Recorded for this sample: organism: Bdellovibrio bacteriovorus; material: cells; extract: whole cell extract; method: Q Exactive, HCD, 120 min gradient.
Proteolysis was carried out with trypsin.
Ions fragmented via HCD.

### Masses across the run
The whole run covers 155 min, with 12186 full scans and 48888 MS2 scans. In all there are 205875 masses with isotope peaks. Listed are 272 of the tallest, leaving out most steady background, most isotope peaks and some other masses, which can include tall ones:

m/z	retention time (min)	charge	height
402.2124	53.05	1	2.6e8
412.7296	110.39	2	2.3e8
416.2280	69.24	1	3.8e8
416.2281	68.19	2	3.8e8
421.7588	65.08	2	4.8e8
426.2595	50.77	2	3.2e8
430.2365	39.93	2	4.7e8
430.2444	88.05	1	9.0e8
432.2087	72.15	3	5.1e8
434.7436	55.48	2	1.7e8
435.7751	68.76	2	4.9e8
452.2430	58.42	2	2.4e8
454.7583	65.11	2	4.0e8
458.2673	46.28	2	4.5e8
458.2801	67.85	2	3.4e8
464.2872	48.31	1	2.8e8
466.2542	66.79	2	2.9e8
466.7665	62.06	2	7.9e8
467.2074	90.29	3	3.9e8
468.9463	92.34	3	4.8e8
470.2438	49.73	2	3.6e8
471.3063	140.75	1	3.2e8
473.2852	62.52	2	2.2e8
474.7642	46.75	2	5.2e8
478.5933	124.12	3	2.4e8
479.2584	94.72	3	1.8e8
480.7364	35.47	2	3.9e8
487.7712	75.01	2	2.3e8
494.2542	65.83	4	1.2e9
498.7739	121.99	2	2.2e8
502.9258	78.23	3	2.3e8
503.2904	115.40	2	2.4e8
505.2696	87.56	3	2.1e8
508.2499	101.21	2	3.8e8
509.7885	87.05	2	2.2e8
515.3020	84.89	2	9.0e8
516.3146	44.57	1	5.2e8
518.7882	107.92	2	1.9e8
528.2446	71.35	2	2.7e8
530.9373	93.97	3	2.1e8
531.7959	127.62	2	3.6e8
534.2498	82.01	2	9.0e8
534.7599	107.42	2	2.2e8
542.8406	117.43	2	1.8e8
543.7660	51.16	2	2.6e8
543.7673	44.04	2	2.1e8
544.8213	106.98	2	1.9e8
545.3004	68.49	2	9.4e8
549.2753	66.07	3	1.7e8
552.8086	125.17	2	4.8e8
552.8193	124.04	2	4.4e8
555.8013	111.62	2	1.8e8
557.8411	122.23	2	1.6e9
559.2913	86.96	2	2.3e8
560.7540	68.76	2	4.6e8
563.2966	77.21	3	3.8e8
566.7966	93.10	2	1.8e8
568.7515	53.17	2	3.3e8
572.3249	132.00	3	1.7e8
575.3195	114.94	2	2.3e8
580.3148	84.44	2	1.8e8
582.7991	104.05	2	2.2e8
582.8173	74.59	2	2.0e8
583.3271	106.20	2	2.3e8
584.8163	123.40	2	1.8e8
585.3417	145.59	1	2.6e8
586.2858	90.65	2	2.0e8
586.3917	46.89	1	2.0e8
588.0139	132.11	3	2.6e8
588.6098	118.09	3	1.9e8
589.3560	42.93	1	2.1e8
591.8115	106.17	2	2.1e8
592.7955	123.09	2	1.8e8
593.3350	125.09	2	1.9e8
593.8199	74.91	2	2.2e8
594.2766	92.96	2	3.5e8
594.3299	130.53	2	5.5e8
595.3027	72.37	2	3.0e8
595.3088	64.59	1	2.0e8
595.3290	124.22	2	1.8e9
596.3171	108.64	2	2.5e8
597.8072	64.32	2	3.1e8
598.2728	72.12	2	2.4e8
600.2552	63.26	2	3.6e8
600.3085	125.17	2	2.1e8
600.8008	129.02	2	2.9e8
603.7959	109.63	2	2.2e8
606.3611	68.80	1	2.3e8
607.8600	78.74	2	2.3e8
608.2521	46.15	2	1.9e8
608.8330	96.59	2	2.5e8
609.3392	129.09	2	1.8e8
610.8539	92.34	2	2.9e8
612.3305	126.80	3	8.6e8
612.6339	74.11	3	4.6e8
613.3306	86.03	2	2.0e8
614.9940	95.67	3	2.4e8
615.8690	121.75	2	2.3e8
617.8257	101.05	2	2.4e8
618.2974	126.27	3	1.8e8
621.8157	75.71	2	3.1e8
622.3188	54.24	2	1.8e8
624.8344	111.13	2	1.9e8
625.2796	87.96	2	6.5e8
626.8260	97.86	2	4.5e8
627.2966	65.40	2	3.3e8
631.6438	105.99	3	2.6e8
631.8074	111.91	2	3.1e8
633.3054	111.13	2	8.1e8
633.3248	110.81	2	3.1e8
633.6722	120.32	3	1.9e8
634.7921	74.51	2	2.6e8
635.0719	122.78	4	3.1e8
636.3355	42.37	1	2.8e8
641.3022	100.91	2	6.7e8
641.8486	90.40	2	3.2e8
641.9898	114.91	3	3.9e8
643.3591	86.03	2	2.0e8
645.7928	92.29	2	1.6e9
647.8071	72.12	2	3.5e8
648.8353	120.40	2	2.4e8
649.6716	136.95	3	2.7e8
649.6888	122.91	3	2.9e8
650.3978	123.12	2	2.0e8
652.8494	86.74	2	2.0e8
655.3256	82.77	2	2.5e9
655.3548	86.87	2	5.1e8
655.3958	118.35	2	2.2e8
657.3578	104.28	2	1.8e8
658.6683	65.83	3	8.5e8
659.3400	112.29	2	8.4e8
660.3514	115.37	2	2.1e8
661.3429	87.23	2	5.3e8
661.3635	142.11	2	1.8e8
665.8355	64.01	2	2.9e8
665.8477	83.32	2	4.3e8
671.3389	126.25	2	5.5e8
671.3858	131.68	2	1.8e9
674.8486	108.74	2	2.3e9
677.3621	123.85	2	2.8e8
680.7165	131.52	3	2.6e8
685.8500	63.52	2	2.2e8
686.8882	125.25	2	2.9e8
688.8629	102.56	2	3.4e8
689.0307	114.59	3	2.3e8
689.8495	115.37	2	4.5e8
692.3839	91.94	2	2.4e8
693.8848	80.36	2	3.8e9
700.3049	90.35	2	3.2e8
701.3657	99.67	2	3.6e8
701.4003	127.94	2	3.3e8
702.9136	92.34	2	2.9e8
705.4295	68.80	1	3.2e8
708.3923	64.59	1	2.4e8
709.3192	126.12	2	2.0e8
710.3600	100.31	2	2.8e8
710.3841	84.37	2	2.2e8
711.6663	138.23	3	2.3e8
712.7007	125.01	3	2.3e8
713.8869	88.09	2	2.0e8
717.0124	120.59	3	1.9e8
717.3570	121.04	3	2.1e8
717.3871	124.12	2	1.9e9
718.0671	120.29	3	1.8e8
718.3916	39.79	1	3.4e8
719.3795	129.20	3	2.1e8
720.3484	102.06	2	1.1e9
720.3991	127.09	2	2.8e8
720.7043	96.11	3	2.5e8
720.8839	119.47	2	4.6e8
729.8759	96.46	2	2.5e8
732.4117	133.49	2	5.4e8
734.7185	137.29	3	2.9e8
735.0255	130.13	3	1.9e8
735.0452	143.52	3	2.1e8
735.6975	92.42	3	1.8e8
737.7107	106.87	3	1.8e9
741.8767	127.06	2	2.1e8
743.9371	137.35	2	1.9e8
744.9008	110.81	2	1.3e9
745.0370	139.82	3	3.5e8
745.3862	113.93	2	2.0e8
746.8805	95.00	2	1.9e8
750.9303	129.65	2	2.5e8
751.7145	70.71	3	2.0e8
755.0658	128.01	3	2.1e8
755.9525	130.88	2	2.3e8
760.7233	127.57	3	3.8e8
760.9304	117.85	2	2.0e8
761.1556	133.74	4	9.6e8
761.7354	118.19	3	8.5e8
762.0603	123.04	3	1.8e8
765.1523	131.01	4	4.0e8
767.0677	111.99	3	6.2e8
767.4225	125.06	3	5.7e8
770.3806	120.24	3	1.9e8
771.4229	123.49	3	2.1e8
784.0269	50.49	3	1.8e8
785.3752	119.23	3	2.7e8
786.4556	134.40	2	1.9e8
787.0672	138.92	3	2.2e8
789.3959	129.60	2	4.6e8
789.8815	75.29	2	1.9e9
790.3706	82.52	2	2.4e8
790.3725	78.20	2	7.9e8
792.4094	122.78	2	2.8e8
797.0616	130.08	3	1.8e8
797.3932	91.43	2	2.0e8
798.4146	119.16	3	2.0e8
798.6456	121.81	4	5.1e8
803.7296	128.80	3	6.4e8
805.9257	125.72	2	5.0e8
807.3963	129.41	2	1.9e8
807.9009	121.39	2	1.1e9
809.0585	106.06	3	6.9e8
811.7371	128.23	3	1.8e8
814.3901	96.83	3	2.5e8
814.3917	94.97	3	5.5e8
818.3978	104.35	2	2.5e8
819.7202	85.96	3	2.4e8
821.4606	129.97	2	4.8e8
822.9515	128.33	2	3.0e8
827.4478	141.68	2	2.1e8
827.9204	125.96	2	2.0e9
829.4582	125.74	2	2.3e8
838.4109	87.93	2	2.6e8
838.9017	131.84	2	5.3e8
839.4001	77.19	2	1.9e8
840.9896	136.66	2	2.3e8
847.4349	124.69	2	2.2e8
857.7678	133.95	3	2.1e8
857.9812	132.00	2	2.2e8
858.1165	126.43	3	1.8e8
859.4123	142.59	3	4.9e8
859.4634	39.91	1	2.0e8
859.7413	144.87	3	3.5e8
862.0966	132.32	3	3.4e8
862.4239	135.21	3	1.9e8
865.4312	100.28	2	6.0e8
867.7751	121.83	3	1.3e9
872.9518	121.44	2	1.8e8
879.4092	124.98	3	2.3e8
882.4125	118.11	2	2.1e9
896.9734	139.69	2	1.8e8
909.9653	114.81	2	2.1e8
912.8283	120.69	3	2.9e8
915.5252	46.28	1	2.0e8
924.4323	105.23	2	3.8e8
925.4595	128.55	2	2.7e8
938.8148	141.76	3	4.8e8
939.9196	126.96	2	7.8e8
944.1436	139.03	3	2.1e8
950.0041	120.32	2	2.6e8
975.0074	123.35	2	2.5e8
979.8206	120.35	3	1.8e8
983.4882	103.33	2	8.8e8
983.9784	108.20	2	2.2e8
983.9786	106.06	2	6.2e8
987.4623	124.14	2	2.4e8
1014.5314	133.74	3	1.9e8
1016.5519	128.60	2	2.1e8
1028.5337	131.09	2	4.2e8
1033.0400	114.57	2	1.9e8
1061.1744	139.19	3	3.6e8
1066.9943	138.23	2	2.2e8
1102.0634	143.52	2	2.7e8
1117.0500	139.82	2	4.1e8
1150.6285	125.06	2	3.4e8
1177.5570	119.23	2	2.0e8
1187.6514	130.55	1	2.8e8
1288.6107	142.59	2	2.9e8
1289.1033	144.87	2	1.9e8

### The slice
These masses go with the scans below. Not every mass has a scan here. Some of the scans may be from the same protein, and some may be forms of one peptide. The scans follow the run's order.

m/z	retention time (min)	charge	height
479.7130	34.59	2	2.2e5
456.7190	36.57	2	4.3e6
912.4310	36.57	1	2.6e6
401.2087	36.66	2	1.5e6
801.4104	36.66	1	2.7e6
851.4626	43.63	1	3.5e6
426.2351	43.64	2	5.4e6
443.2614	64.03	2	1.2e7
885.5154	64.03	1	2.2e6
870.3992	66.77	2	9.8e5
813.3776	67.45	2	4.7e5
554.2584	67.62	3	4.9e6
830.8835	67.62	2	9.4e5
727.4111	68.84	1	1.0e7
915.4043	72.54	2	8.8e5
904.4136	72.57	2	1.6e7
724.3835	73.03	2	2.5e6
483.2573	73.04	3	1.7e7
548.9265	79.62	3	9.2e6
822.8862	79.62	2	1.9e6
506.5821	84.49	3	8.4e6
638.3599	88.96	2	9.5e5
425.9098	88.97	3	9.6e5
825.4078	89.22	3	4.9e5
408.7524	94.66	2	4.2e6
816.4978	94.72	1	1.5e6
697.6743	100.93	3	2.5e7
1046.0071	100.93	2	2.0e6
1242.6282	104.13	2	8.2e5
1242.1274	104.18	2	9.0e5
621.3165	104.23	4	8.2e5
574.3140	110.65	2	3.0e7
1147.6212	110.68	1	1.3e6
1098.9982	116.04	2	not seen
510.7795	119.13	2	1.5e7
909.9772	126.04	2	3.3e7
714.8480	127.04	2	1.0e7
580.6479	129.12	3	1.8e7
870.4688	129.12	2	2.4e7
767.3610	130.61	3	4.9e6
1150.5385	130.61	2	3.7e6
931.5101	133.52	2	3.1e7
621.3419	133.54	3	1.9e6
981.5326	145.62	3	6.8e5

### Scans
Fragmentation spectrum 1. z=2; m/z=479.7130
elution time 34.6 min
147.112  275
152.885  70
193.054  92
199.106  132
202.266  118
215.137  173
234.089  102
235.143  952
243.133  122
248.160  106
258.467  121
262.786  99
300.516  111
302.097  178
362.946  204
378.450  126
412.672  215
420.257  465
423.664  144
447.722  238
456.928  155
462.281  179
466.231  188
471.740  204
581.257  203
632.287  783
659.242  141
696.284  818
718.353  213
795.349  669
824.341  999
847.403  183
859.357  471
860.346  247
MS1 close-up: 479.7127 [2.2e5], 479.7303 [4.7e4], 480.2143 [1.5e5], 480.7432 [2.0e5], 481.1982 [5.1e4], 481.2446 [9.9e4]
Proposed peptide: VYDDAM[+15.9949]TK (very high, 99%)
Fragment annotation:
y1+: 147.112
a2+: 235.143
y2+: 248.160
internal DDA: 302.097
y4+: 466.231
y5+: 581.257
y6-CH4SO+: 632.287
y6+: 696.284
y7-CH4SO+: 795.349

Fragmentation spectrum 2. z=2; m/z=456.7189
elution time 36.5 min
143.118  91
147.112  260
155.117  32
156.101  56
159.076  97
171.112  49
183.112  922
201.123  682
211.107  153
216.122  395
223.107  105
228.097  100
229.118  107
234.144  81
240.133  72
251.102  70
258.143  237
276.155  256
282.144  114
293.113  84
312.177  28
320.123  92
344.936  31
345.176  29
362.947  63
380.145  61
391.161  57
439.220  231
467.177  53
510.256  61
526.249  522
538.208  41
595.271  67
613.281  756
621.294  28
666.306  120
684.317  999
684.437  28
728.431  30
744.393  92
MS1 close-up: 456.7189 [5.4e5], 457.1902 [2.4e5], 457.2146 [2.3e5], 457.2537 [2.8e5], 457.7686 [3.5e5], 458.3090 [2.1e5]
Proposed peptide: EVASSYEK (very high, 99%)
Fragment annotation:
internal VA-CO: 143.118
y1+: 147.112
internal AS: 159.076
internal VA: 171.112
a2+: 201.123
b2-H2O+: 211.107
internal SY-CO: 223.107
b2+: 229.118
internal SY: 251.102
y2-H2O+: 258.143
y2+: 276.155
b3-H2O+: 282.144
internal YE: 293.113
internal VASS: 345.176
internal SYE: 380.145
y3+: 439.220
internal SSYE: 467.177
y4+: 526.249
y5-H2O+: 595.271
y5+: 613.281
y6-H2O+: 666.306
y6+: 684.317

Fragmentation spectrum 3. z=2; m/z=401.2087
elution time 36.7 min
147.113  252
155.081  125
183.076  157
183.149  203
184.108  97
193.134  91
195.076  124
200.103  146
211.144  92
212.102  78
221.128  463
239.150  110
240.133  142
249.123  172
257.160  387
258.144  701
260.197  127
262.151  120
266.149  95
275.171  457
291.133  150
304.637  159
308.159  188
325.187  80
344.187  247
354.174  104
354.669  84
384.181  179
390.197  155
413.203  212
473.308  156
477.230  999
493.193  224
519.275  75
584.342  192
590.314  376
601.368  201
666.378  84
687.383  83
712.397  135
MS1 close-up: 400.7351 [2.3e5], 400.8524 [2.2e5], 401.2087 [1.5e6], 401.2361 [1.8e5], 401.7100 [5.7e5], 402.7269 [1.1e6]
Proposed peptide: NPLSDQK (very high, 99%)
Fragment annotation:
y1+: 147.113
internal PL-CO: 183.149
a2+: 184.108
b2-NH3+: 195.076
internal PL: 211.144
b2+: 212.102
y2-H2O+: 257.160
y2-NH3+: 258.144
y2+: 275.171
b3-NH3+: 308.159
b3+: 325.187
y6++: 344.187
y3+: 390.197
internal PLSD: 413.203
y4+: 477.230
y5+: 590.314

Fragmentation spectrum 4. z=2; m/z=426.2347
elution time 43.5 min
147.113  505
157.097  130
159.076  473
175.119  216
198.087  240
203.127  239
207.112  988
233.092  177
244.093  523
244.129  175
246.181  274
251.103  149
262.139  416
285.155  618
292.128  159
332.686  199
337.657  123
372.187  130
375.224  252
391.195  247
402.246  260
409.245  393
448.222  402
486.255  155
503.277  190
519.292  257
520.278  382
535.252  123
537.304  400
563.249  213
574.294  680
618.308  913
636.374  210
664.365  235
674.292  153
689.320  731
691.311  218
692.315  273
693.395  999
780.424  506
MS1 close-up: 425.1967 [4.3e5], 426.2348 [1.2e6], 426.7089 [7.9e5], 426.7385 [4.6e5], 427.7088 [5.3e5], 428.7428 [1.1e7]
Proposed peptide: ASGVQYVK (very high, 99%)
Fragment annotation:
y1+: 147.113
b2+: 159.076
b3-H2O+: 198.087
internal SGV: 244.129
y2+: 246.181
internal GVQ: 285.155
internal SGVQ: 372.187
internal VQY: 391.195
y3+: 409.245
internal GVQY: 448.222
y4-H2O+: 519.292
y4-NH3+: 520.278
y4+: 537.304
y5+: 636.374
y6+: 693.395
y7+: 780.424

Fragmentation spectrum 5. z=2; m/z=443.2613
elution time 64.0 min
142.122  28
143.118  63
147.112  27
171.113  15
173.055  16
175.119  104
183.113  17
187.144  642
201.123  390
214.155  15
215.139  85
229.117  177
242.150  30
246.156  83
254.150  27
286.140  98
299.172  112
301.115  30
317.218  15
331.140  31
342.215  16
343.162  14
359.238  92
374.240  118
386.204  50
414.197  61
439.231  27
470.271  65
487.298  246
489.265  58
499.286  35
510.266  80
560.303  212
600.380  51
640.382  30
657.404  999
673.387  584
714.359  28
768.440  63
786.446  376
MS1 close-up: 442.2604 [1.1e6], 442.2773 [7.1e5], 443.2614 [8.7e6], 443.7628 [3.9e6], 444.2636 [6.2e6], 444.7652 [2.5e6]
Proposed peptide: VEGIQIAR (very high, 99%)
Fragment annotation:
internal GI-CO: 143.118
internal GI: 171.113
y1+: 175.119
a2+: 201.123
internal IQ-CO: 214.155
b2+: 229.117
internal IQ: 242.150
y2+: 246.156
b3+: 286.140
internal GIQ: 299.172
y3-NH3+: 342.215
y3+: 359.238
y4-NH3+: 470.271
y4+: 487.298
y5+: 600.380
y6-NH3+: 640.382
y6+: 657.404
y7-H2O+: 768.440
y7+: 786.446

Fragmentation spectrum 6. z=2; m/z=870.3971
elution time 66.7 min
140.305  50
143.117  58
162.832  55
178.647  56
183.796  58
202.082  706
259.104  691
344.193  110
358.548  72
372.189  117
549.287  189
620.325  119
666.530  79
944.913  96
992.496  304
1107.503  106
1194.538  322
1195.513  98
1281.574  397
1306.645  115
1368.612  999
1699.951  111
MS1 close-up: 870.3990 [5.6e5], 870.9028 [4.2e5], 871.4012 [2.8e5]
Proposed peptide: NSGISSSDGDSLASESVK (very high, 99%)
Fragment annotation:
b2+: 202.082
b3+: 259.104
a4+: 344.193
b4+: 372.189
y5+: 549.287
y6+: 620.325
y10+: 992.496
y11+: 1107.503
y12+: 1194.538
y13+: 1281.574
y14+: 1368.612

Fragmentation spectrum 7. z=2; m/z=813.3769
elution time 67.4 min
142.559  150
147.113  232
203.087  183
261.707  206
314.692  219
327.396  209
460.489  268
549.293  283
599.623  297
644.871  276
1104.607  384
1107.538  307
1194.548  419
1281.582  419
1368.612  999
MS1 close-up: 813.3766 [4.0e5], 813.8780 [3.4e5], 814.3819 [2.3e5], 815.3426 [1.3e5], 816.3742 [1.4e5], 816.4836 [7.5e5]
Relative to scan 6, this peptide measures about 114.04 Da lighter. Shared peaks include that scan's y5+, y12+, y13+ and y14+.
Proposed peptide: SGISSSDGDSLASESVK (high, 90%)
Fragment annotation:
y1+: 147.113
y5+: 549.293
y12+: 1194.548
y13+: 1281.582
y14+: 1368.612

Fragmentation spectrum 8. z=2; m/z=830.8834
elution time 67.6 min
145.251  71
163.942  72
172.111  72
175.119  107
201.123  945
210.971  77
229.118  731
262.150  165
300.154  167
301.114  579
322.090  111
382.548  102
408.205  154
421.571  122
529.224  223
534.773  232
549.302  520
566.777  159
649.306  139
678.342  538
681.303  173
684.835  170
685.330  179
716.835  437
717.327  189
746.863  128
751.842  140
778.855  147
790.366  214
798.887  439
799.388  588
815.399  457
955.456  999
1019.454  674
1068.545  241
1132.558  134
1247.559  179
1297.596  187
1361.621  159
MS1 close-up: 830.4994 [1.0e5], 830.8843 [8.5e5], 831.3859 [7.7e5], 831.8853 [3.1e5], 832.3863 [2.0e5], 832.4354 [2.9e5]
Proposed peptide: DIANDIGM[+15.9949]HESTVSR (very high, 99%)
Fragment annotation:
y1+: 175.119
a2+: 201.123
b2+: 229.118
y2+: 262.150
b3+: 300.154
internal AND: 301.114
y7++: 408.205
b5+: 529.224
y10-CH4SO++: 534.773
y5+: 549.302
y10++: 566.777
y12-CH4SO++: 649.306
y6+: 678.342
y12++: 681.303
y13++: 716.835
parent-CH4SO++: 798.887
parent-CH4SO++ isotope: 799.388
y7+: 815.399
y9-CH4SO+: 955.456
y9+: 1019.454
y10-CH4SO+: 1068.545
y10+: 1132.558
y11+: 1247.559
y12+: 1361.621

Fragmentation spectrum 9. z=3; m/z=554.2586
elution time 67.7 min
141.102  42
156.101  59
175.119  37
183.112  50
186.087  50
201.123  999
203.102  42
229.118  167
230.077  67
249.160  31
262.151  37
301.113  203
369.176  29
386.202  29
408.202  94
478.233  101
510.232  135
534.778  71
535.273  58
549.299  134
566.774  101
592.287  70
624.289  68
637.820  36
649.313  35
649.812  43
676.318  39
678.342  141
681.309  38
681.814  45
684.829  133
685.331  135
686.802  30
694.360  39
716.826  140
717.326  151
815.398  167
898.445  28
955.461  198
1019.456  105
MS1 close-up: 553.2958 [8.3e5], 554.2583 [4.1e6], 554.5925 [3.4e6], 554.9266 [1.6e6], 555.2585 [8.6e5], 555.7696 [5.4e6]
Same neutral mass as scan 8, in a different charge state and at about the same time. Recurring here: that scan's y5+, y6+, y7+, y7++, y9+, y10++, y12++ and y13++.
Proposed peptide: DIANDIGM[+15.9949]HESTVSR (very high, 99%)
Fragment annotation:
y1+: 175.119
internal AN: 186.087
a2+: 201.123
b2+: 229.118
internal ND: 230.077
y2+: 262.151
internal AND: 301.113
y7++: 408.202
y9-CH4SO++: 478.233
y9++: 510.232
y10-CH4SO++: 534.778
y5+: 549.299
y10++: 566.774
y11-CH4SO++: 592.287
y11++: 624.289
y12-CH4SO++: 649.313
y12-CH4SO++ isotope: 649.812
y6+: 678.342
y12++: 681.309
y12++ isotope: 681.814
y13-CH4SO++: 684.829
y13-CH4SO++ isotope: 685.331
y13++: 716.826
y13++ isotope: 717.326
y7+: 815.398
y9-CH4SO+: 955.461
y9+: 1019.456

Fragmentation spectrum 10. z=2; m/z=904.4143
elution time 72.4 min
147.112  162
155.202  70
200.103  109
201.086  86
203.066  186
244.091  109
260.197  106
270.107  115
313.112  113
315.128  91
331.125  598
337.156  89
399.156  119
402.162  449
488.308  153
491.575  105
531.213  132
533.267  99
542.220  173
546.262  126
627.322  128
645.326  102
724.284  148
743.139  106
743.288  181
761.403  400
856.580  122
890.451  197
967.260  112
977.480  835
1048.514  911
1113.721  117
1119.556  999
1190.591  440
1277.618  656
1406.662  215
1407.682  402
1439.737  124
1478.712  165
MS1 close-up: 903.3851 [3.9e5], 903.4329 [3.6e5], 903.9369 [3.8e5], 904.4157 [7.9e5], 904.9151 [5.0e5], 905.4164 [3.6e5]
Proposed peptide: SDQAESAAASEGTDEVLK (very high, 99%)
Fragment annotation:
y1+: 147.112
internal QA: 200.103
internal AE: 201.086
b2+: 203.066
internal DQ: 244.091
y2+: 260.197
b3-H2O+: 313.112
internal DQA: 315.128
b3+: 331.125
b4+: 402.162
y4+: 488.308
b8-NH3+: 743.288
y7+: 761.403
y8+: 890.451
y9+: 977.480
y10+: 1048.514
y11+: 1119.556
y12+: 1190.591
y13+: 1277.618
y14+: 1406.662

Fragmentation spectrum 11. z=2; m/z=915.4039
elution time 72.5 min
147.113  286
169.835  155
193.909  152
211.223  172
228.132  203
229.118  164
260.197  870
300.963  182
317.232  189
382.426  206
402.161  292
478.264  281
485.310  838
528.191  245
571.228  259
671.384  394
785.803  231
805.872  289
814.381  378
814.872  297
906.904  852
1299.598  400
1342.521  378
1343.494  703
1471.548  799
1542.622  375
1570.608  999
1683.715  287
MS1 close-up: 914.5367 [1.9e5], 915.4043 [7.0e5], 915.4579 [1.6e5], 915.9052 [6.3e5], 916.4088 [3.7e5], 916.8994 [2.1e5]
Proposed peptide: SDQAESAAASEGTDEVLK + a sodium ion in place of a proton (+21.982 Da) (site open) (very low, 35%)
Fragment annotation:
y1+: 147.113
internal EV: 229.118
y2+: 260.197
b4+: 402.161
y16-NH3++: 805.872
y16++: 814.381
parent-NH3++: 906.904
y13+: 1299.598
b14+: 1342.521
b15+: 1471.548
a16+: 1542.622
b16+: 1570.608
b17+: 1683.715

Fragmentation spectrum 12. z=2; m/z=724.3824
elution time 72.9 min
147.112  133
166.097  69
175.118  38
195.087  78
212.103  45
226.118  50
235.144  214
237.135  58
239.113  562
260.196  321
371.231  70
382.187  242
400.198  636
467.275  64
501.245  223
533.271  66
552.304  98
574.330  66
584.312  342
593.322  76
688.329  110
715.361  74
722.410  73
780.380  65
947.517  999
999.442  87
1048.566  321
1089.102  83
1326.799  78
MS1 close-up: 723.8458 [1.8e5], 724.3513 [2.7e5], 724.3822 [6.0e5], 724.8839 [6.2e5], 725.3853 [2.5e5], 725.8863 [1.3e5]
Proposed peptide: YVHTPQGIYELK (very high, 99%)
Fragment annotation:
y1+: 147.112
internal PQ: 226.118
a2+: 235.144
internal VH: 237.135
internal HT: 239.113
y2+: 260.196
y3-H2O+: 371.231
b3-H2O+: 382.187
b3+: 400.198
b4+: 501.245
y4+: 552.304
y10-H2O++: 584.312
y10++: 593.322
internal PQGIYE: 688.329
y6+: 722.410
y8+: 947.517
y9+: 1048.566

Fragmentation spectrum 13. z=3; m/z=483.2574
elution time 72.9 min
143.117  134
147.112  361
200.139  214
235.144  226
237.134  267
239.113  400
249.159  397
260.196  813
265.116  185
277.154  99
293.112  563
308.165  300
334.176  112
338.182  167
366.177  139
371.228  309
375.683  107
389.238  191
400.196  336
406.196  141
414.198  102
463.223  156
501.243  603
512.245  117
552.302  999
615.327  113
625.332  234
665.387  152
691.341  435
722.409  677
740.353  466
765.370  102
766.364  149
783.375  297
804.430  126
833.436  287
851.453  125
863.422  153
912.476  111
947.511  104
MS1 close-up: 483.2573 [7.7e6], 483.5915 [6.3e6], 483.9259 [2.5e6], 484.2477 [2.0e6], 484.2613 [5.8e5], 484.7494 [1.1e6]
The same neutral mass as scan 12, in a different charge state and at about the same time. The peaks in common include scan 12's b3+, b4+, y1+, y2+, y4+, y6+ and y8+.
Proposed peptide: YVHTPQGIYELK (very high, 99%)
Fragment annotation:
y1+: 147.112
a2+: 235.144
internal VH: 237.134
internal HT: 239.113
internal IY-CO: 249.159
y2+: 260.196
internal YE-CO: 265.116
internal IY: 277.154
internal YE: 293.112
internal GIY: 334.176
internal VHT: 338.182
y3-H2O+: 371.228
y3+: 389.238
b3+: 400.196
internal IYE: 406.196
b4+: 501.243
y4+: 552.302
y5+: 665.387
y6+: 722.409
b7-H2O+: 765.370
b7+: 783.375
y7-NH3+: 833.436
y8+: 947.511

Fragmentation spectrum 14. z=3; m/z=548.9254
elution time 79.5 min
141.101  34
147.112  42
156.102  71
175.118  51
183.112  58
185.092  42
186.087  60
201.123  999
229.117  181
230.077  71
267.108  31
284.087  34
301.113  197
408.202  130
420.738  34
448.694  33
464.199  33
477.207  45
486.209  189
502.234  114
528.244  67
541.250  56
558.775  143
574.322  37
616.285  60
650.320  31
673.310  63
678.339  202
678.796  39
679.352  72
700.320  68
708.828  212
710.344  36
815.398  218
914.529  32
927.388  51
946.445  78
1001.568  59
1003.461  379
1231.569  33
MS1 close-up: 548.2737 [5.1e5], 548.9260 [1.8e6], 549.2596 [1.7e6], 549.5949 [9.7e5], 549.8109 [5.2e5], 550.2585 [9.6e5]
Against scan 8, the neutral mass is about 16.00 Da lighter. Recurring here: that scan's b2+, y1+, y6+, y7+ and y7++. Moved by the same mass, divided by the ion's charge: scan 8's y9+ to 1003.461, y10++ to 558.775, y11+ to 1231.569, y12++ to 673.310, y13++ to 708.828.
Proposed peptide: DIANDIGMHESTVSR (very high, 99%)
Fragment annotation:
y1+: 175.118
internal AN: 186.087
a2+: 201.123
b2+: 229.117
internal ND: 230.077
internal HE: 267.108
internal AND: 301.113
y7++: 408.202
y9++: 502.234
y10++: 558.775
y11++: 616.285
y12++: 673.310
y6+: 678.339
y13-NH3++: 700.320
y13++: 708.828
y7+: 815.398
y8+: 946.445
y9+: 1003.461
y11+: 1231.569

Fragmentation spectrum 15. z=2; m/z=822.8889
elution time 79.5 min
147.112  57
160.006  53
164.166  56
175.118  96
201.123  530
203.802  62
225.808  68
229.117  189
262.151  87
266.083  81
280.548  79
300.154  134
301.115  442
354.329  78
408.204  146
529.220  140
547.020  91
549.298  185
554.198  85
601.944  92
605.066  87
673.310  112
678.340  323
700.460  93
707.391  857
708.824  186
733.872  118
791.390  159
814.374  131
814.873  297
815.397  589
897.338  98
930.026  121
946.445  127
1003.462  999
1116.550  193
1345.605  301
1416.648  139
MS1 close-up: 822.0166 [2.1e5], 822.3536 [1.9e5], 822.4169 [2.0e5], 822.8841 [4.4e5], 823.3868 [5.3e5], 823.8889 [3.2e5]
Same neutral mass as scan 14, at another charge and at about the same time. The peaks in common include scan 14's y1+, y6+, y7+, y7++, y8+, y9+, y12++ and y13++.
Proposed peptide: DIANDIGMHESTVSR (very high, 99%)
Fragment annotation:
y1+: 175.118
a2+: 201.123
b2+: 229.117
y2+: 262.151
b3+: 300.154
internal AND: 301.115
y7++: 408.204
b5+: 529.220
y5+: 549.298
y12++: 673.310
y6+: 678.340
y13++: 708.824
parent-NH3++: 814.374
y7+: 815.397
y8+: 946.445
y9+: 1003.462
y10+: 1116.550
y12+: 1345.605
y13+: 1416.648

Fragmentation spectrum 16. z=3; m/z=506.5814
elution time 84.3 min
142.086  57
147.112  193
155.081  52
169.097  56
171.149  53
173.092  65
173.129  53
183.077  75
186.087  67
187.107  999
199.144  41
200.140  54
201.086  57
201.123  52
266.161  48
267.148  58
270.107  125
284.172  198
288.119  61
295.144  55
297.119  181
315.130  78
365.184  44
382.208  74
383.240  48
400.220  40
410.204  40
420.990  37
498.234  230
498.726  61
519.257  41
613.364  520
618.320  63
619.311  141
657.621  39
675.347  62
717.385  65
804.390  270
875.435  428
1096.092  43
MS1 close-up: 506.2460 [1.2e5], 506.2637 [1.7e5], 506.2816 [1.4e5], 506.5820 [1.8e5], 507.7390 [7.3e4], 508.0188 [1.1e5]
Proposed peptide: DVEANIAEYEVHK isolated at M+1 (very high, 99%)
Fragment annotation:
y1+: 147.112
internal EA-CO: 173.092
internal EA-H2O: 183.077
internal AN: 186.087
a2+: 187.107
internal EA: 201.086
y2-H2O+: 266.161
y2-NH3+: 267.148
y2+: 284.172
internal EAN-H2O: 297.119
internal EAN: 315.130
y3+: 383.240
y5+: 675.347
y6+: 804.390
y7+: 875.435

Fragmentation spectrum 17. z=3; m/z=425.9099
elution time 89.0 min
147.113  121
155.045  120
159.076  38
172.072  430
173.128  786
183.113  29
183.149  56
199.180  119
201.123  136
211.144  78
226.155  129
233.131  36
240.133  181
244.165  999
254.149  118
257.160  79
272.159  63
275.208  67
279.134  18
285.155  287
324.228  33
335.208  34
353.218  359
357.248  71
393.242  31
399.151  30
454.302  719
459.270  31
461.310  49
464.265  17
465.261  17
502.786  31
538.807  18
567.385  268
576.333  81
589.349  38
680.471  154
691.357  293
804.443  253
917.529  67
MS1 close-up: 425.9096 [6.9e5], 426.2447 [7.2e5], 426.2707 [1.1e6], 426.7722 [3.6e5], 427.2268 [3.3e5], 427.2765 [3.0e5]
Proposed peptide: SIASLIDDSVKK (very high, 99%)
Fragment annotation:
y1+: 147.113
internal AS: 159.076
a2+: 173.128
b2-H2O+: 183.113
b2+: 201.123
a3+: 244.165
b3-H2O+: 254.149
b3+: 272.159
y2+: 275.208
y3-NH3+: 357.248
y8++: 459.270
y4+: 461.310
y9++: 502.786
y5+: 576.333
y6+: 691.357
y7+: 804.443
y8+: 917.529
Further peaks fit a co-eluting peptide: GNLIPLPK, 2+, precursor 426.27. Ions: b2+ 172.072, b3+ 285.155, y4+ 454.302, y5+ 567.385, y6+ 680.471

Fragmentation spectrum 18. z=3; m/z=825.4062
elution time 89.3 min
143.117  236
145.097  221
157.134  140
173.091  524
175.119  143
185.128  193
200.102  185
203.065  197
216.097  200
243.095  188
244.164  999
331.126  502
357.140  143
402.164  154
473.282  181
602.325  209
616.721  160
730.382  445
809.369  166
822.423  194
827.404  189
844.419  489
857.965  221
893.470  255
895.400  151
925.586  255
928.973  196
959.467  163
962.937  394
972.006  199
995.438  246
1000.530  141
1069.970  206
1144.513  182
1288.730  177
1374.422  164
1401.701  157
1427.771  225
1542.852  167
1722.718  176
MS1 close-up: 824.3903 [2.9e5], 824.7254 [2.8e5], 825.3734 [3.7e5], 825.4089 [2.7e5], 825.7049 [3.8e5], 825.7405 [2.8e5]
Proposed peptide: SDQAESAAASEGTDEVLK[+58.0055]AQALPK (very low, 35%)
Fragment annotation:
b2+: 203.065
y2+: 244.164
b3+: 331.126
b4+: 402.164
y15++: 822.423
y17++: 893.470
y18++: 928.973
y13+: 1427.771

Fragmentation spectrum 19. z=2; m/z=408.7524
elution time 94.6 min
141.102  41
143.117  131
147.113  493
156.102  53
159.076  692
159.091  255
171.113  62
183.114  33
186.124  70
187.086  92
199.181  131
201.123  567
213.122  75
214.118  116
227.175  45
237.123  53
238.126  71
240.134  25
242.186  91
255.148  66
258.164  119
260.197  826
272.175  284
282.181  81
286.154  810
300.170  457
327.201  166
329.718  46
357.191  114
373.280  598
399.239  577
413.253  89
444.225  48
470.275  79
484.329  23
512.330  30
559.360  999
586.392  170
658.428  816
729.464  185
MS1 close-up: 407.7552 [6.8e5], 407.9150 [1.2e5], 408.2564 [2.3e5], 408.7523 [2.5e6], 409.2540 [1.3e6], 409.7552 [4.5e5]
Proposed peptide: SAVWLIK (very high, 99%)
Fragment annotation:
internal AV-CO: 143.117
y1+: 147.113
b2+: 159.076
Imm-W: 159.091
internal AV: 171.113
internal LI-CO: 199.181
internal LI: 227.175
b3-H2O+: 240.134
y2-H2O+: 242.186
y2+: 260.197
internal WL-CO: 272.175
internal VW: 286.154
internal WL: 300.170
y5++: 329.718
internal AVW: 357.191
y3+: 373.280
internal VWL: 399.239
internal WLI: 413.253
b4+: 444.225
internal AVWL: 470.275
y4+: 559.360
y5+: 658.428
y6+: 729.464

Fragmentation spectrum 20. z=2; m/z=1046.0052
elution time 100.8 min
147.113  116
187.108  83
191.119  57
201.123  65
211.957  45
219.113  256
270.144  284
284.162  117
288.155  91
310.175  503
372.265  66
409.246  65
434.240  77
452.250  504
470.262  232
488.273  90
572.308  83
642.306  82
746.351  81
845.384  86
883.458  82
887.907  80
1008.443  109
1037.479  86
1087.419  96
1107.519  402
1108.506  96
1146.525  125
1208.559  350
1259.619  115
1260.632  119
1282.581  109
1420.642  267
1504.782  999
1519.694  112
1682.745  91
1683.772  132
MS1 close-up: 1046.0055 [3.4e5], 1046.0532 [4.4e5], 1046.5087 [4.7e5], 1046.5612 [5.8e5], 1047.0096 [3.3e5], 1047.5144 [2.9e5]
Proposed peptide: AFVSSDTHYVTPDVYVYK (very high, 99%)
Fragment annotation:
y1+: 147.113
internal VS: 187.108
a2+: 191.119
internal VT: 201.123
b2+: 219.113
y2+: 310.175
y3+: 409.246
y4+: 572.308
b8+: 845.384
y7+: 883.458
b9+: 1008.443
parent-NH3++: 1037.479
b10+: 1107.519
b11+: 1208.559
b13+: 1420.642
b14+: 1519.694
b15+: 1682.745

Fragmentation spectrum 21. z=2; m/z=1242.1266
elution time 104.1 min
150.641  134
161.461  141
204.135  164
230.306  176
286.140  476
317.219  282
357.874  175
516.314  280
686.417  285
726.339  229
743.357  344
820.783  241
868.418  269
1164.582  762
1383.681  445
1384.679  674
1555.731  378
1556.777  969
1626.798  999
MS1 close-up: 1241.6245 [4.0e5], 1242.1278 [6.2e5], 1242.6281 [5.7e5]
Proposed peptide: VADLNTEIATASEEQSHGIAQIGK isolated at M+1 (high, 90%)
Fragment annotation:
y2+: 204.135
b3+: 286.140
y3+: 317.219
y5+: 516.314
y7+: 686.417
b7-NH3+: 726.339
b7+: 743.357
y13+: 1383.681
y13+ isotope: 1384.679
b15-NH3+: 1555.731
y16+: 1626.798

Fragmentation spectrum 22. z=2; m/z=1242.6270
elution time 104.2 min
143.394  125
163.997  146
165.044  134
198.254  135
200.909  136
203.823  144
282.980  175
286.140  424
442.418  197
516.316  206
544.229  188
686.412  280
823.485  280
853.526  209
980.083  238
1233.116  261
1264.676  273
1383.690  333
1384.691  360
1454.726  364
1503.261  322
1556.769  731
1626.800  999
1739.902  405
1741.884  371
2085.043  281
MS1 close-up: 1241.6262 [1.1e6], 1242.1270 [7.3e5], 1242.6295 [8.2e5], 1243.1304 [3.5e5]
Proposed peptide: VADLNTEIATASEEQSHGIAQIGK isolated at M+2 (high, 90%)
Fragment annotation:
b3+: 286.140
y5+: 516.316
y7+: 686.412
y8+: 823.485
parent-NH3++: 1233.116
y13+: 1383.690
y13+ isotope: 1384.691
y14+: 1454.726
y16+: 1626.800
y17+: 1739.902

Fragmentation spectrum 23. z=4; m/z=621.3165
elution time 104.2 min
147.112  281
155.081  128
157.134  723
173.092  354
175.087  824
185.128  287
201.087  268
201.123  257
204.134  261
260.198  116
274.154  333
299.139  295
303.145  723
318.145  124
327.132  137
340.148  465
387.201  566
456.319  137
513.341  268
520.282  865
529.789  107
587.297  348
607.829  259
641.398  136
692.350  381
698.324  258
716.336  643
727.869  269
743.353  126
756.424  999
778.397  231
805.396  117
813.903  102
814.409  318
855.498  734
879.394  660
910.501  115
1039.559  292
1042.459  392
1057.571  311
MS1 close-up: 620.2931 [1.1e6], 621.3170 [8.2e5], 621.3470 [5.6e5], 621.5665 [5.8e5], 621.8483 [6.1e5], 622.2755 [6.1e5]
Proposed peptide: VADLNTEIATASEEQSHGIAQIGK (high, 90%)
Fragment annotation:
y1+: 147.112
y2+: 204.134
y13++: 692.350
y14++: 727.869
b7+: 743.353
y15++: 778.397
y16-NH3++: 805.396
y16++: 813.903
y9+: 910.501

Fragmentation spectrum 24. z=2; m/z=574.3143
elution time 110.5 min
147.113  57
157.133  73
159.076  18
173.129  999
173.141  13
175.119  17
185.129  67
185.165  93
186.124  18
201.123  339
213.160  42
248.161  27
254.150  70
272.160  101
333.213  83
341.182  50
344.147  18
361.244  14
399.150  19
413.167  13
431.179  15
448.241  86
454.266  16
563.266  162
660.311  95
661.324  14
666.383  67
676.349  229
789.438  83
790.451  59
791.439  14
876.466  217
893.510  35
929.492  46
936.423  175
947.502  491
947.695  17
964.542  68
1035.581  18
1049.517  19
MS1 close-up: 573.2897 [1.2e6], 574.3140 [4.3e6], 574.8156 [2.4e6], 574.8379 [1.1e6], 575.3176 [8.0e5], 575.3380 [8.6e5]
Against scan 17, this peptide measures about 128.09 Da lighter. The peaks in common include scan 17's b2+, b3+ and y1+. Moved by the same mass: that scan's y4+ to 333.213 (y3+ here), y5+ to 448.241 (y4+ here), y6+ to 563.266 (y5+ here), y7+ to 676.349 (y6+ here), y8+ to 789.438 (y7+ here).
Proposed peptide: SIASLIDDSVK (very high, 99%)
Fragment annotation:
y1+: 147.113
internal AS: 159.076
a2+: 173.129
b2+: 201.123
b3-H2O+: 254.150
b3+: 272.160
y3+: 333.213
b4-H2O+: 341.182
internal IDD: 344.147
internal IDDS: 431.179
y4+: 448.241
b5-H2O+: 454.266
y5+: 563.266
y6+: 676.349
y7+: 789.438
y8+: 876.466
y9-H2O+: 929.492
y9+: 947.502
Further peaks fit a co-eluting peptide: LAANLSAFITK, 2+, precursor 574.84. Ions: b2+ 185.129, y2+ 248.161, y3+ 361.244, y6+ 666.383, y8+ 893.510, y9+ 964.542, y10+ 1035.581

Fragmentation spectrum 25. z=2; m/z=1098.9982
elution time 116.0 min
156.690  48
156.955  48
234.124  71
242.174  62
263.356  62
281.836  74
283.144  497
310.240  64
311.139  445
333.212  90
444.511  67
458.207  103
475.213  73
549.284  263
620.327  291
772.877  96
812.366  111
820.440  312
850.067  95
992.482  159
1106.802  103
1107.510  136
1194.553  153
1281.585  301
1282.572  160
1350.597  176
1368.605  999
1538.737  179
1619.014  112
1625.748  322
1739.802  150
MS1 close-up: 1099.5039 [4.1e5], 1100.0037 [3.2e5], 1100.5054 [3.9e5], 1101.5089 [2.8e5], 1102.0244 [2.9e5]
Compared with scan 6, this peptide measures about 457.20 Da heavier. Shared peaks include scan 6's y5+, y6+, y10+, y11+, y12+, y13+ and y14+.
Proposed peptide: YFFNSGISSSDGDSLASESVK (very high, 99%)
Fragment annotation:
a2+: 283.144
b2+: 311.139
y3+: 333.212
b3+: 458.207
y5+: 549.284
y6+: 620.327
b7-NH3+: 812.366
y8+: 820.440
y10+: 992.482
y11+: 1107.510
y12+: 1194.553
y13+: 1281.585
y14-H2O+: 1350.597
y14+: 1368.605
y16+: 1538.737
y17+: 1625.748
y18+: 1739.802

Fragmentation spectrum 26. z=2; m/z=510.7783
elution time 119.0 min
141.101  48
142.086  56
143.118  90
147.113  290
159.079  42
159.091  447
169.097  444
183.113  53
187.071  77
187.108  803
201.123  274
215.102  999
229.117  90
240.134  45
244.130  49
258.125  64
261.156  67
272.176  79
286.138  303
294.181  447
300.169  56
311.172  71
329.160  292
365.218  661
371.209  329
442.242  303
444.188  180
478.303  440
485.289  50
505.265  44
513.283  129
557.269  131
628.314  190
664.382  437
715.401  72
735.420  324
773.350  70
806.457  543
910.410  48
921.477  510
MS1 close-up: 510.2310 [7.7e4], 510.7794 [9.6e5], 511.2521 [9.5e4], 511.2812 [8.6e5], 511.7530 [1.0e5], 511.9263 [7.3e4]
Proposed peptide: VDAAWLAFK (very high, 99%)
Fragment annotation:
y1+: 147.113
Imm-W: 159.091
internal DA: 187.071
a2+: 187.108
b2+: 215.102
internal AW: 258.125
internal WL-CO: 272.176
b3+: 286.138
y2+: 294.181
internal WL: 300.169
internal AAW: 329.160
y3+: 365.218
internal AWL: 371.209
internal AAWL: 442.242
internal DAAW: 444.188
y4+: 478.303
y5+: 664.382
y6+: 735.420
y7+: 806.457
y8+: 921.477

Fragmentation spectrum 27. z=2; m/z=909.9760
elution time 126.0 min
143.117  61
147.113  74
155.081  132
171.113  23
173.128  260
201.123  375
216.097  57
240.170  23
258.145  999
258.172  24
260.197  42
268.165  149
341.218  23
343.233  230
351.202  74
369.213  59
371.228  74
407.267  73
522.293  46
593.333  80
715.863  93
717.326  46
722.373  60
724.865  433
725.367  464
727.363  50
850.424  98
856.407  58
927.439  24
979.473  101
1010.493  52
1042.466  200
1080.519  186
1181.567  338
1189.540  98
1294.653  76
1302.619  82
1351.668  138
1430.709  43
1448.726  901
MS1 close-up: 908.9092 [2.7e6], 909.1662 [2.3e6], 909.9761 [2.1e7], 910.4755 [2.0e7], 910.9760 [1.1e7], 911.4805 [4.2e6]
Proposed peptide: SLGLPGLTTEQEADFIK (very high, 99%)
Fragment annotation:
internal LG-CO: 143.117
y1+: 147.113
internal PG: 155.081
internal LG: 171.113
a2+: 173.128
b2+: 201.123
b3+: 258.145
y2+: 260.197
internal GLP: 268.165
a4+: 343.233
internal PGLT: 369.213
b4+: 371.228
y3+: 407.267
y4+: 522.293
y5+: 593.333
y13-H2O++: 715.863
y6+: 722.373
y13++: 724.865
y13++ isotope: 725.367
y7+: 850.424
y8+: 979.473
y9+: 1080.519
y10+: 1181.567
y11+: 1294.653
y12+: 1351.668
y13-H2O+: 1430.709
y13+: 1448.726

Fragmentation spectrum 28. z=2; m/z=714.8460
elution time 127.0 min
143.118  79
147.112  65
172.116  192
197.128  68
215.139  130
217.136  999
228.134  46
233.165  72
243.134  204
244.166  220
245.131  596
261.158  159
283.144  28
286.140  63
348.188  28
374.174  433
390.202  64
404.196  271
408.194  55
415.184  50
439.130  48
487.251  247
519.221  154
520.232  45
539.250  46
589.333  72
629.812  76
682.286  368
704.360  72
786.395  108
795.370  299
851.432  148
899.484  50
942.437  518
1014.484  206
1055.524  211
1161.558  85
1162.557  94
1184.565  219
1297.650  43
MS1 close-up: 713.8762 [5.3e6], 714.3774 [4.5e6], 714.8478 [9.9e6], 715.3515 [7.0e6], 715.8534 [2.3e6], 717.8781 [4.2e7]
Proposed peptide: MLEIFLYDC[+57.0215]PK (very high, 99%)
Fragment annotation:
y1+: 147.112
internal LE-CO: 215.139
a2+: 217.136
internal IF-CO: 233.165
internal LE: 243.134
y2+: 244.166
b2+: 245.131
internal IF: 261.158
b3+: 374.174
internal EIF: 390.202
y3+: 404.196
internal YDC[+57.0215]: 439.130
y4+: 519.221
internal FLYD: 539.250
y5+: 682.286
y6+: 795.370
y7+: 942.437
y8+: 1055.524
y9+: 1184.565
y10+: 1297.650

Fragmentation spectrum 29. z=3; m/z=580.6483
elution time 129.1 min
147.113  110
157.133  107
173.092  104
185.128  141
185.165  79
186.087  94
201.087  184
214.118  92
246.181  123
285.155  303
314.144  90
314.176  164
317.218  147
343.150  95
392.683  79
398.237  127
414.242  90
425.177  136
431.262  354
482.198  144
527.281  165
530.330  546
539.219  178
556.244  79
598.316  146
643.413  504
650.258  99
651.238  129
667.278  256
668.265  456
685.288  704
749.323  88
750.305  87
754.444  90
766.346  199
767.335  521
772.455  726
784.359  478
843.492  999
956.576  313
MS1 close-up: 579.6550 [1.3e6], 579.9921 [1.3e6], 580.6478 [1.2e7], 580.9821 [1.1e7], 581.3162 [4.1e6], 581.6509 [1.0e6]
Proposed peptide: QANQGGEVLAEIVNAVK (very high, 99%)
Fragment annotation:
y1+: 147.113
internal LA-CO: 157.133
internal AE-CO: 173.092
internal LA: 185.128
internal AN: 186.087
internal AE: 201.087
internal VN: 214.118
y2+: 246.181
internal VNA: 285.155
b3+: 314.144
y3+: 317.218
internal IVNA: 398.237
b4-NH3+: 425.177
y4+: 431.262
b5-NH3+: 482.198
y5+: 530.330
b6-NH3+: 539.219
b6+: 556.244
y6+: 643.413
b7-H2O+: 667.278
b7-NH3+: 668.265
b7+: 685.288
y7-H2O+: 754.444
b8-H2O+: 766.346
b8-NH3+: 767.335
y7+: 772.455
b8+: 784.359
y8+: 843.492
y9+: 956.576

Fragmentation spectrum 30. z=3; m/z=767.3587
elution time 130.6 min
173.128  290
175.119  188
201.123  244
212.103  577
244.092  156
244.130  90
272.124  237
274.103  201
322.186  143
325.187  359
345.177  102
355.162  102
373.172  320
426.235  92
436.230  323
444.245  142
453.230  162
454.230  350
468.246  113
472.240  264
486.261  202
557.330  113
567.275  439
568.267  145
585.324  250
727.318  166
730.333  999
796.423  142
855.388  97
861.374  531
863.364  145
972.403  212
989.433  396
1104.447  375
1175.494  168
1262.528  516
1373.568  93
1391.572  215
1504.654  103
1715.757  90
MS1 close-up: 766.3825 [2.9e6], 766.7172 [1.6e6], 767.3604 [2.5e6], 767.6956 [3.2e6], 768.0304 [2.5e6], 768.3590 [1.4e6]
Proposed peptide: VTDGVLPNIESADQMYMNFR (very high, 99%)
Fragment annotation:
a2+: 173.128
y1+: 175.119
b2+: 201.123
internal PN: 212.103
internal DQ: 244.092
internal DGV: 272.124
internal TDG: 274.103
y2+: 322.186
internal LPN: 325.187
a4+: 345.177
b4-H2O+: 355.162
b4+: 373.172
y3+: 436.230
a5+: 444.245
b5-H2O+: 454.230
b5+: 472.240
a6+: 557.330
y4+: 567.275
b6+: 585.324
y5+: 730.333
b8+: 796.423
y6+: 861.374
y7-NH3+: 972.403
y7+: 989.433
y9+: 1175.494
y10+: 1262.528
y11-H2O+: 1373.568
y11+: 1391.572
y12+: 1504.654
y14+: 1715.757

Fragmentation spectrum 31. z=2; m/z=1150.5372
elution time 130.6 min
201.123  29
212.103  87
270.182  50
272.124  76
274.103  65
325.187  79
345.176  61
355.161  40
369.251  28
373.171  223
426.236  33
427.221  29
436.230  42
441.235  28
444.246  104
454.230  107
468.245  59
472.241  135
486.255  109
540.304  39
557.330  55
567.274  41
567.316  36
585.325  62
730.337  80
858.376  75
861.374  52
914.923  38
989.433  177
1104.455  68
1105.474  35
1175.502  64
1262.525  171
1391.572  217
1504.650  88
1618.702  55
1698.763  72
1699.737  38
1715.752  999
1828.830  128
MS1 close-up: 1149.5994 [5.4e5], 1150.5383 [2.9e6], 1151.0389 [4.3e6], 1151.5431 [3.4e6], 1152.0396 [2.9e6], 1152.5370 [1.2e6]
Same neutral mass as scan 30, in a different charge state and at about the same time. Recurring here: that scan's y5+, y6+, y7+, y9+, y10+, y11+, y12+ and y14+.
Proposed peptide: VTDGVLPNIESADQMYMNFR (very high, 99%)
Fragment annotation:
b2+: 201.123
internal PN: 212.103
internal GVL: 270.182
internal DGV: 272.124
internal TDG: 274.103
internal LPN: 325.187
a4+: 345.176
b4-H2O+: 355.161
b4+: 373.171
y3+: 436.230
a5+: 444.246
b5-H2O+: 454.230
b5+: 472.241
a6+: 557.330
y4+: 567.274
b6-H2O+: 567.316
b6+: 585.325
y5+: 730.337
y14++: 858.376
y6+: 861.374
y15++: 914.923
y7+: 989.433
y8+: 1104.455
y9+: 1175.502
y10+: 1262.525
y11+: 1391.572
y12+: 1504.650
y13+: 1618.702
y14+: 1715.752
y15+: 1828.830

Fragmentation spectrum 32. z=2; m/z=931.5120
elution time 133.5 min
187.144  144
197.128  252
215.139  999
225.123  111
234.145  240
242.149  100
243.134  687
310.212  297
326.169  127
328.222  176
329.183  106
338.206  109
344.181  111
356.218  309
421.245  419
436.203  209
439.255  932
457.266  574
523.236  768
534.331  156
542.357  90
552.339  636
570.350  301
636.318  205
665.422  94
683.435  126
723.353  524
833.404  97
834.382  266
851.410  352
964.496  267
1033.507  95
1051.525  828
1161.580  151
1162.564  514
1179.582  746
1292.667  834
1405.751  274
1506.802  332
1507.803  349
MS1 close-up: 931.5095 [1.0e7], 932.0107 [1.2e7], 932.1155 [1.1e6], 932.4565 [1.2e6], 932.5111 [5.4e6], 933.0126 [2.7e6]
Proposed peptide: EIITLIQSIQSISSDSK (very high, 99%)
Fragment annotation:
a2+: 215.139
b2-H2O+: 225.123
y2+: 234.145
internal IQ: 242.149
b2+: 243.134
a3+: 328.222
internal IQS: 329.183
b3-H2O+: 338.206
b3+: 356.218
y4+: 436.203
b4-H2O+: 439.255
b4+: 457.266
y5+: 523.236
a5+: 542.357
b5-H2O+: 552.339
b5+: 570.350
y6+: 636.318
b6-H2O+: 665.422
b6+: 683.435
y7+: 723.353
y8-H2O+: 833.404
y8-NH3+: 834.382
y8+: 851.410
y9+: 964.496
y10-H2O+: 1033.507
y10+: 1051.525
y11-H2O+: 1161.580
y11-NH3+: 1162.564
y11+: 1179.582
y12+: 1292.667
y13+: 1405.751
y14+: 1506.802
y14+ isotope: 1507.803

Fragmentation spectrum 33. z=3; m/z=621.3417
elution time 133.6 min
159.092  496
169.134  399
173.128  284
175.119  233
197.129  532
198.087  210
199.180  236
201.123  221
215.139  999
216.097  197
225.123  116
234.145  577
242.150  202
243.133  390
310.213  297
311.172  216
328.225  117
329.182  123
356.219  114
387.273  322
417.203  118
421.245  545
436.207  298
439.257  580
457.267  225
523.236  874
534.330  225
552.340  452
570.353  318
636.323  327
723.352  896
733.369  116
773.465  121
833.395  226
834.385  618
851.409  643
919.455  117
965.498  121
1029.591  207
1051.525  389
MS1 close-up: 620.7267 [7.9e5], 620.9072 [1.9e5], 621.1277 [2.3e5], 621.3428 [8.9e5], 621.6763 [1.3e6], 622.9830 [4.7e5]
Same neutral mass as scan 32, in a different charge state and at about the same time. The peaks in common include that scan's b5+, y2+, y4+, y5+, y6+, y7+, y8+ and y10+.
Proposed peptide: EIITLIQSIQSISSDSK (very high, 99%)
Fragment annotation:
internal SI-CO: 173.128
internal QS-H2O: 198.087
internal SI: 201.123
a2+: 215.139
internal QS: 216.097
b2-H2O+: 225.123
y2+: 234.145
internal IQ: 242.150
b2+: 243.133
internal IQS-H2O: 311.172
a3+: 328.225
internal IQS: 329.182
b3+: 356.219
y8-H2O++: 417.203
y4+: 436.207
b4-H2O+: 439.257
b4+: 457.267
y5+: 523.236
b5-H2O+: 552.340
b5+: 570.353
y6+: 636.323
y7+: 723.352
y8-H2O+: 833.395
y8-NH3+: 834.385
y8+: 851.409
y10+: 1051.525

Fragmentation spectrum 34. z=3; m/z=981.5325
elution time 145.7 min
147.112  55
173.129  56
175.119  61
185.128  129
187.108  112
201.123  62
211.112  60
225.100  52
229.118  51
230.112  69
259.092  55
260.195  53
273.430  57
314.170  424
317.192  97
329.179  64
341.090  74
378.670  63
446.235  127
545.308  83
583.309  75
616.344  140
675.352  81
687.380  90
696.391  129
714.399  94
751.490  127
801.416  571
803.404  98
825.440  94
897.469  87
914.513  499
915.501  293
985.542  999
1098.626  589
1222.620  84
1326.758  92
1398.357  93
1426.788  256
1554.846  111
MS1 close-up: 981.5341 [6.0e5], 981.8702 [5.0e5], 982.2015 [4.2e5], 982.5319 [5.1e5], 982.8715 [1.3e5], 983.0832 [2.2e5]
Proposed peptide: IAEITSVIDDIAFQTNLLALNAAVEAAR (very high, 99%)
Fragment annotation:
y1+: 175.119
b2+: 185.128
internal SV: 187.108
internal ID-CO: 201.123
internal ID: 229.118
internal QT: 230.112
b3+: 314.170
y3+: 317.192
internal TNL: 329.179
y4+: 446.235
y5+: 545.308
y6+: 616.344
y7+: 687.380
b7-H2O+: 696.391
b7+: 714.399
y8+: 801.416
y9-NH3+: 897.469
y9+: 914.513
y10+: 985.542
y11+: 1098.626
y14+: 1426.788
y15+: 1554.846

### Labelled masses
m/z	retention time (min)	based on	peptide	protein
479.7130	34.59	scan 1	VYDDAM[+15.9949]TK	mcp
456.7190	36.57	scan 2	EVASSYEK	mcp
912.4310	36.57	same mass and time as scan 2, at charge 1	EVASSYEK	mcp
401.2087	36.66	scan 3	NPLSDQK	rpoN
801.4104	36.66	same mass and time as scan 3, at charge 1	NPLSDQK	rpoN
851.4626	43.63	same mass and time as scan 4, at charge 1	ASGVQYVK	mcp
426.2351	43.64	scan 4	ASGVQYVK	mcp
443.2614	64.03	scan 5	VEGIQIAR	rpoN
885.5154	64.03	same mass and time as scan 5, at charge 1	VEGIQIAR	rpoN
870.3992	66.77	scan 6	NSGISSSDGDSLASESVK	rpoN
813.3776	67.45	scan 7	SGISSSDGDSLASESVK	rpoN
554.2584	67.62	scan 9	DIANDIGM[+15.9949]HESTVSR	rpoN
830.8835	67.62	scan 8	DIANDIGM[+15.9949]HESTVSR	rpoN
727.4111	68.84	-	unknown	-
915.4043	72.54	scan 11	SDQAESAAASEGTDEVLK, carrying a sodium ion in place of a proton (+21.982 Da) at an undetermined site (only a guess)	mcp, if the peptide is right
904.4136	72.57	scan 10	SDQAESAAASEGTDEVLK	mcp
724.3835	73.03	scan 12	YVHTPQGIYELK	rpoN
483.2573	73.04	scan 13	YVHTPQGIYELK	rpoN
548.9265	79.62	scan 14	DIANDIGMHESTVSR	rpoN
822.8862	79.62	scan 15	DIANDIGMHESTVSR	rpoN
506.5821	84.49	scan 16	DVEANIAEYEVHK isolated at M+1	mcp
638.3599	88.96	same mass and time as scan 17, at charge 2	SIASLIDDSVKK	mcp
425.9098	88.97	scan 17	SIASLIDDSVKK	mcp
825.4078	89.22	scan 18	SDQAESAAASEGTDEVLK[+58.0055]AQALPK (only a guess)	mcp, if the peptide is right
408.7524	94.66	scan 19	SAVWLIK	rpoN
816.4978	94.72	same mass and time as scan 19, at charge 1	SAVWLIK	rpoN
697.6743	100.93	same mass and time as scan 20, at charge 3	AFVSSDTHYVTPDVYVYK	rpoN
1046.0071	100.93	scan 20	AFVSSDTHYVTPDVYVYK	rpoN
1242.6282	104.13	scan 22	VADLNTEIATASEEQSHGIAQIGK isolated at M+2	mcp
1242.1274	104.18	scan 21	VADLNTEIATASEEQSHGIAQIGK isolated at M+1	mcp
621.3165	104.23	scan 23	VADLNTEIATASEEQSHGIAQIGK	mcp
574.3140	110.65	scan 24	SIASLIDDSVK	mcp
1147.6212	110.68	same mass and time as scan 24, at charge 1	SIASLIDDSVK	mcp
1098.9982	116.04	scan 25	YFFNSGISSSDGDSLASESVK	rpoN
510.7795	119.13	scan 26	VDAAWLAFK	mcp
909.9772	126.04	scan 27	SLGLPGLTTEQEADFIK	mcp
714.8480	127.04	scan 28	MLEIFLYDC[+57.0215]PK	mcp
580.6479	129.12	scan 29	QANQGGEVLAEIVNAVK	mcp
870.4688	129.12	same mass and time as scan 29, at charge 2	QANQGGEVLAEIVNAVK	mcp
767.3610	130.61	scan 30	VTDGVLPNIESADQMYMNFR	mcp
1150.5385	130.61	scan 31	VTDGVLPNIESADQMYMNFR	mcp
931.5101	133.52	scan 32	EIITLIQSIQSISSDSK	mcp
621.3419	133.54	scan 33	EIITLIQSIQSISSDSK	mcp
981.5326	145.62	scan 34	IAEITSVIDDIAFQTNLLALNAAVEAAR	mcp

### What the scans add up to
- Scans 1, 2, 4, 10, 16, 17, 21, 22, 23, 24, 26, 27, 28, 29, 30, 31, 32, 33 and 34: 15 peptides of Mcp protein (mcp, Q6MPC5). These scans cover residues 35-62, 70-99, 118-126, 147-157, 161-168, 175-182, 301-317, 319-346, 374-385, 392-408, 410-433 and 481-498 of its 511 residues. Scans 11 and 18 may belong here too.
- Scans 3, 5, 6, 7, 8, 9, 12, 13, 14, 15, 19, 20 and 25: 9 peptides of RNA polymerase sigma-54 factor (rpoN, Q6MPK9). These scans cover residues 262-279, 326-332, 370-384, 390-422, 436-442 and 449-456 of its 478 residues.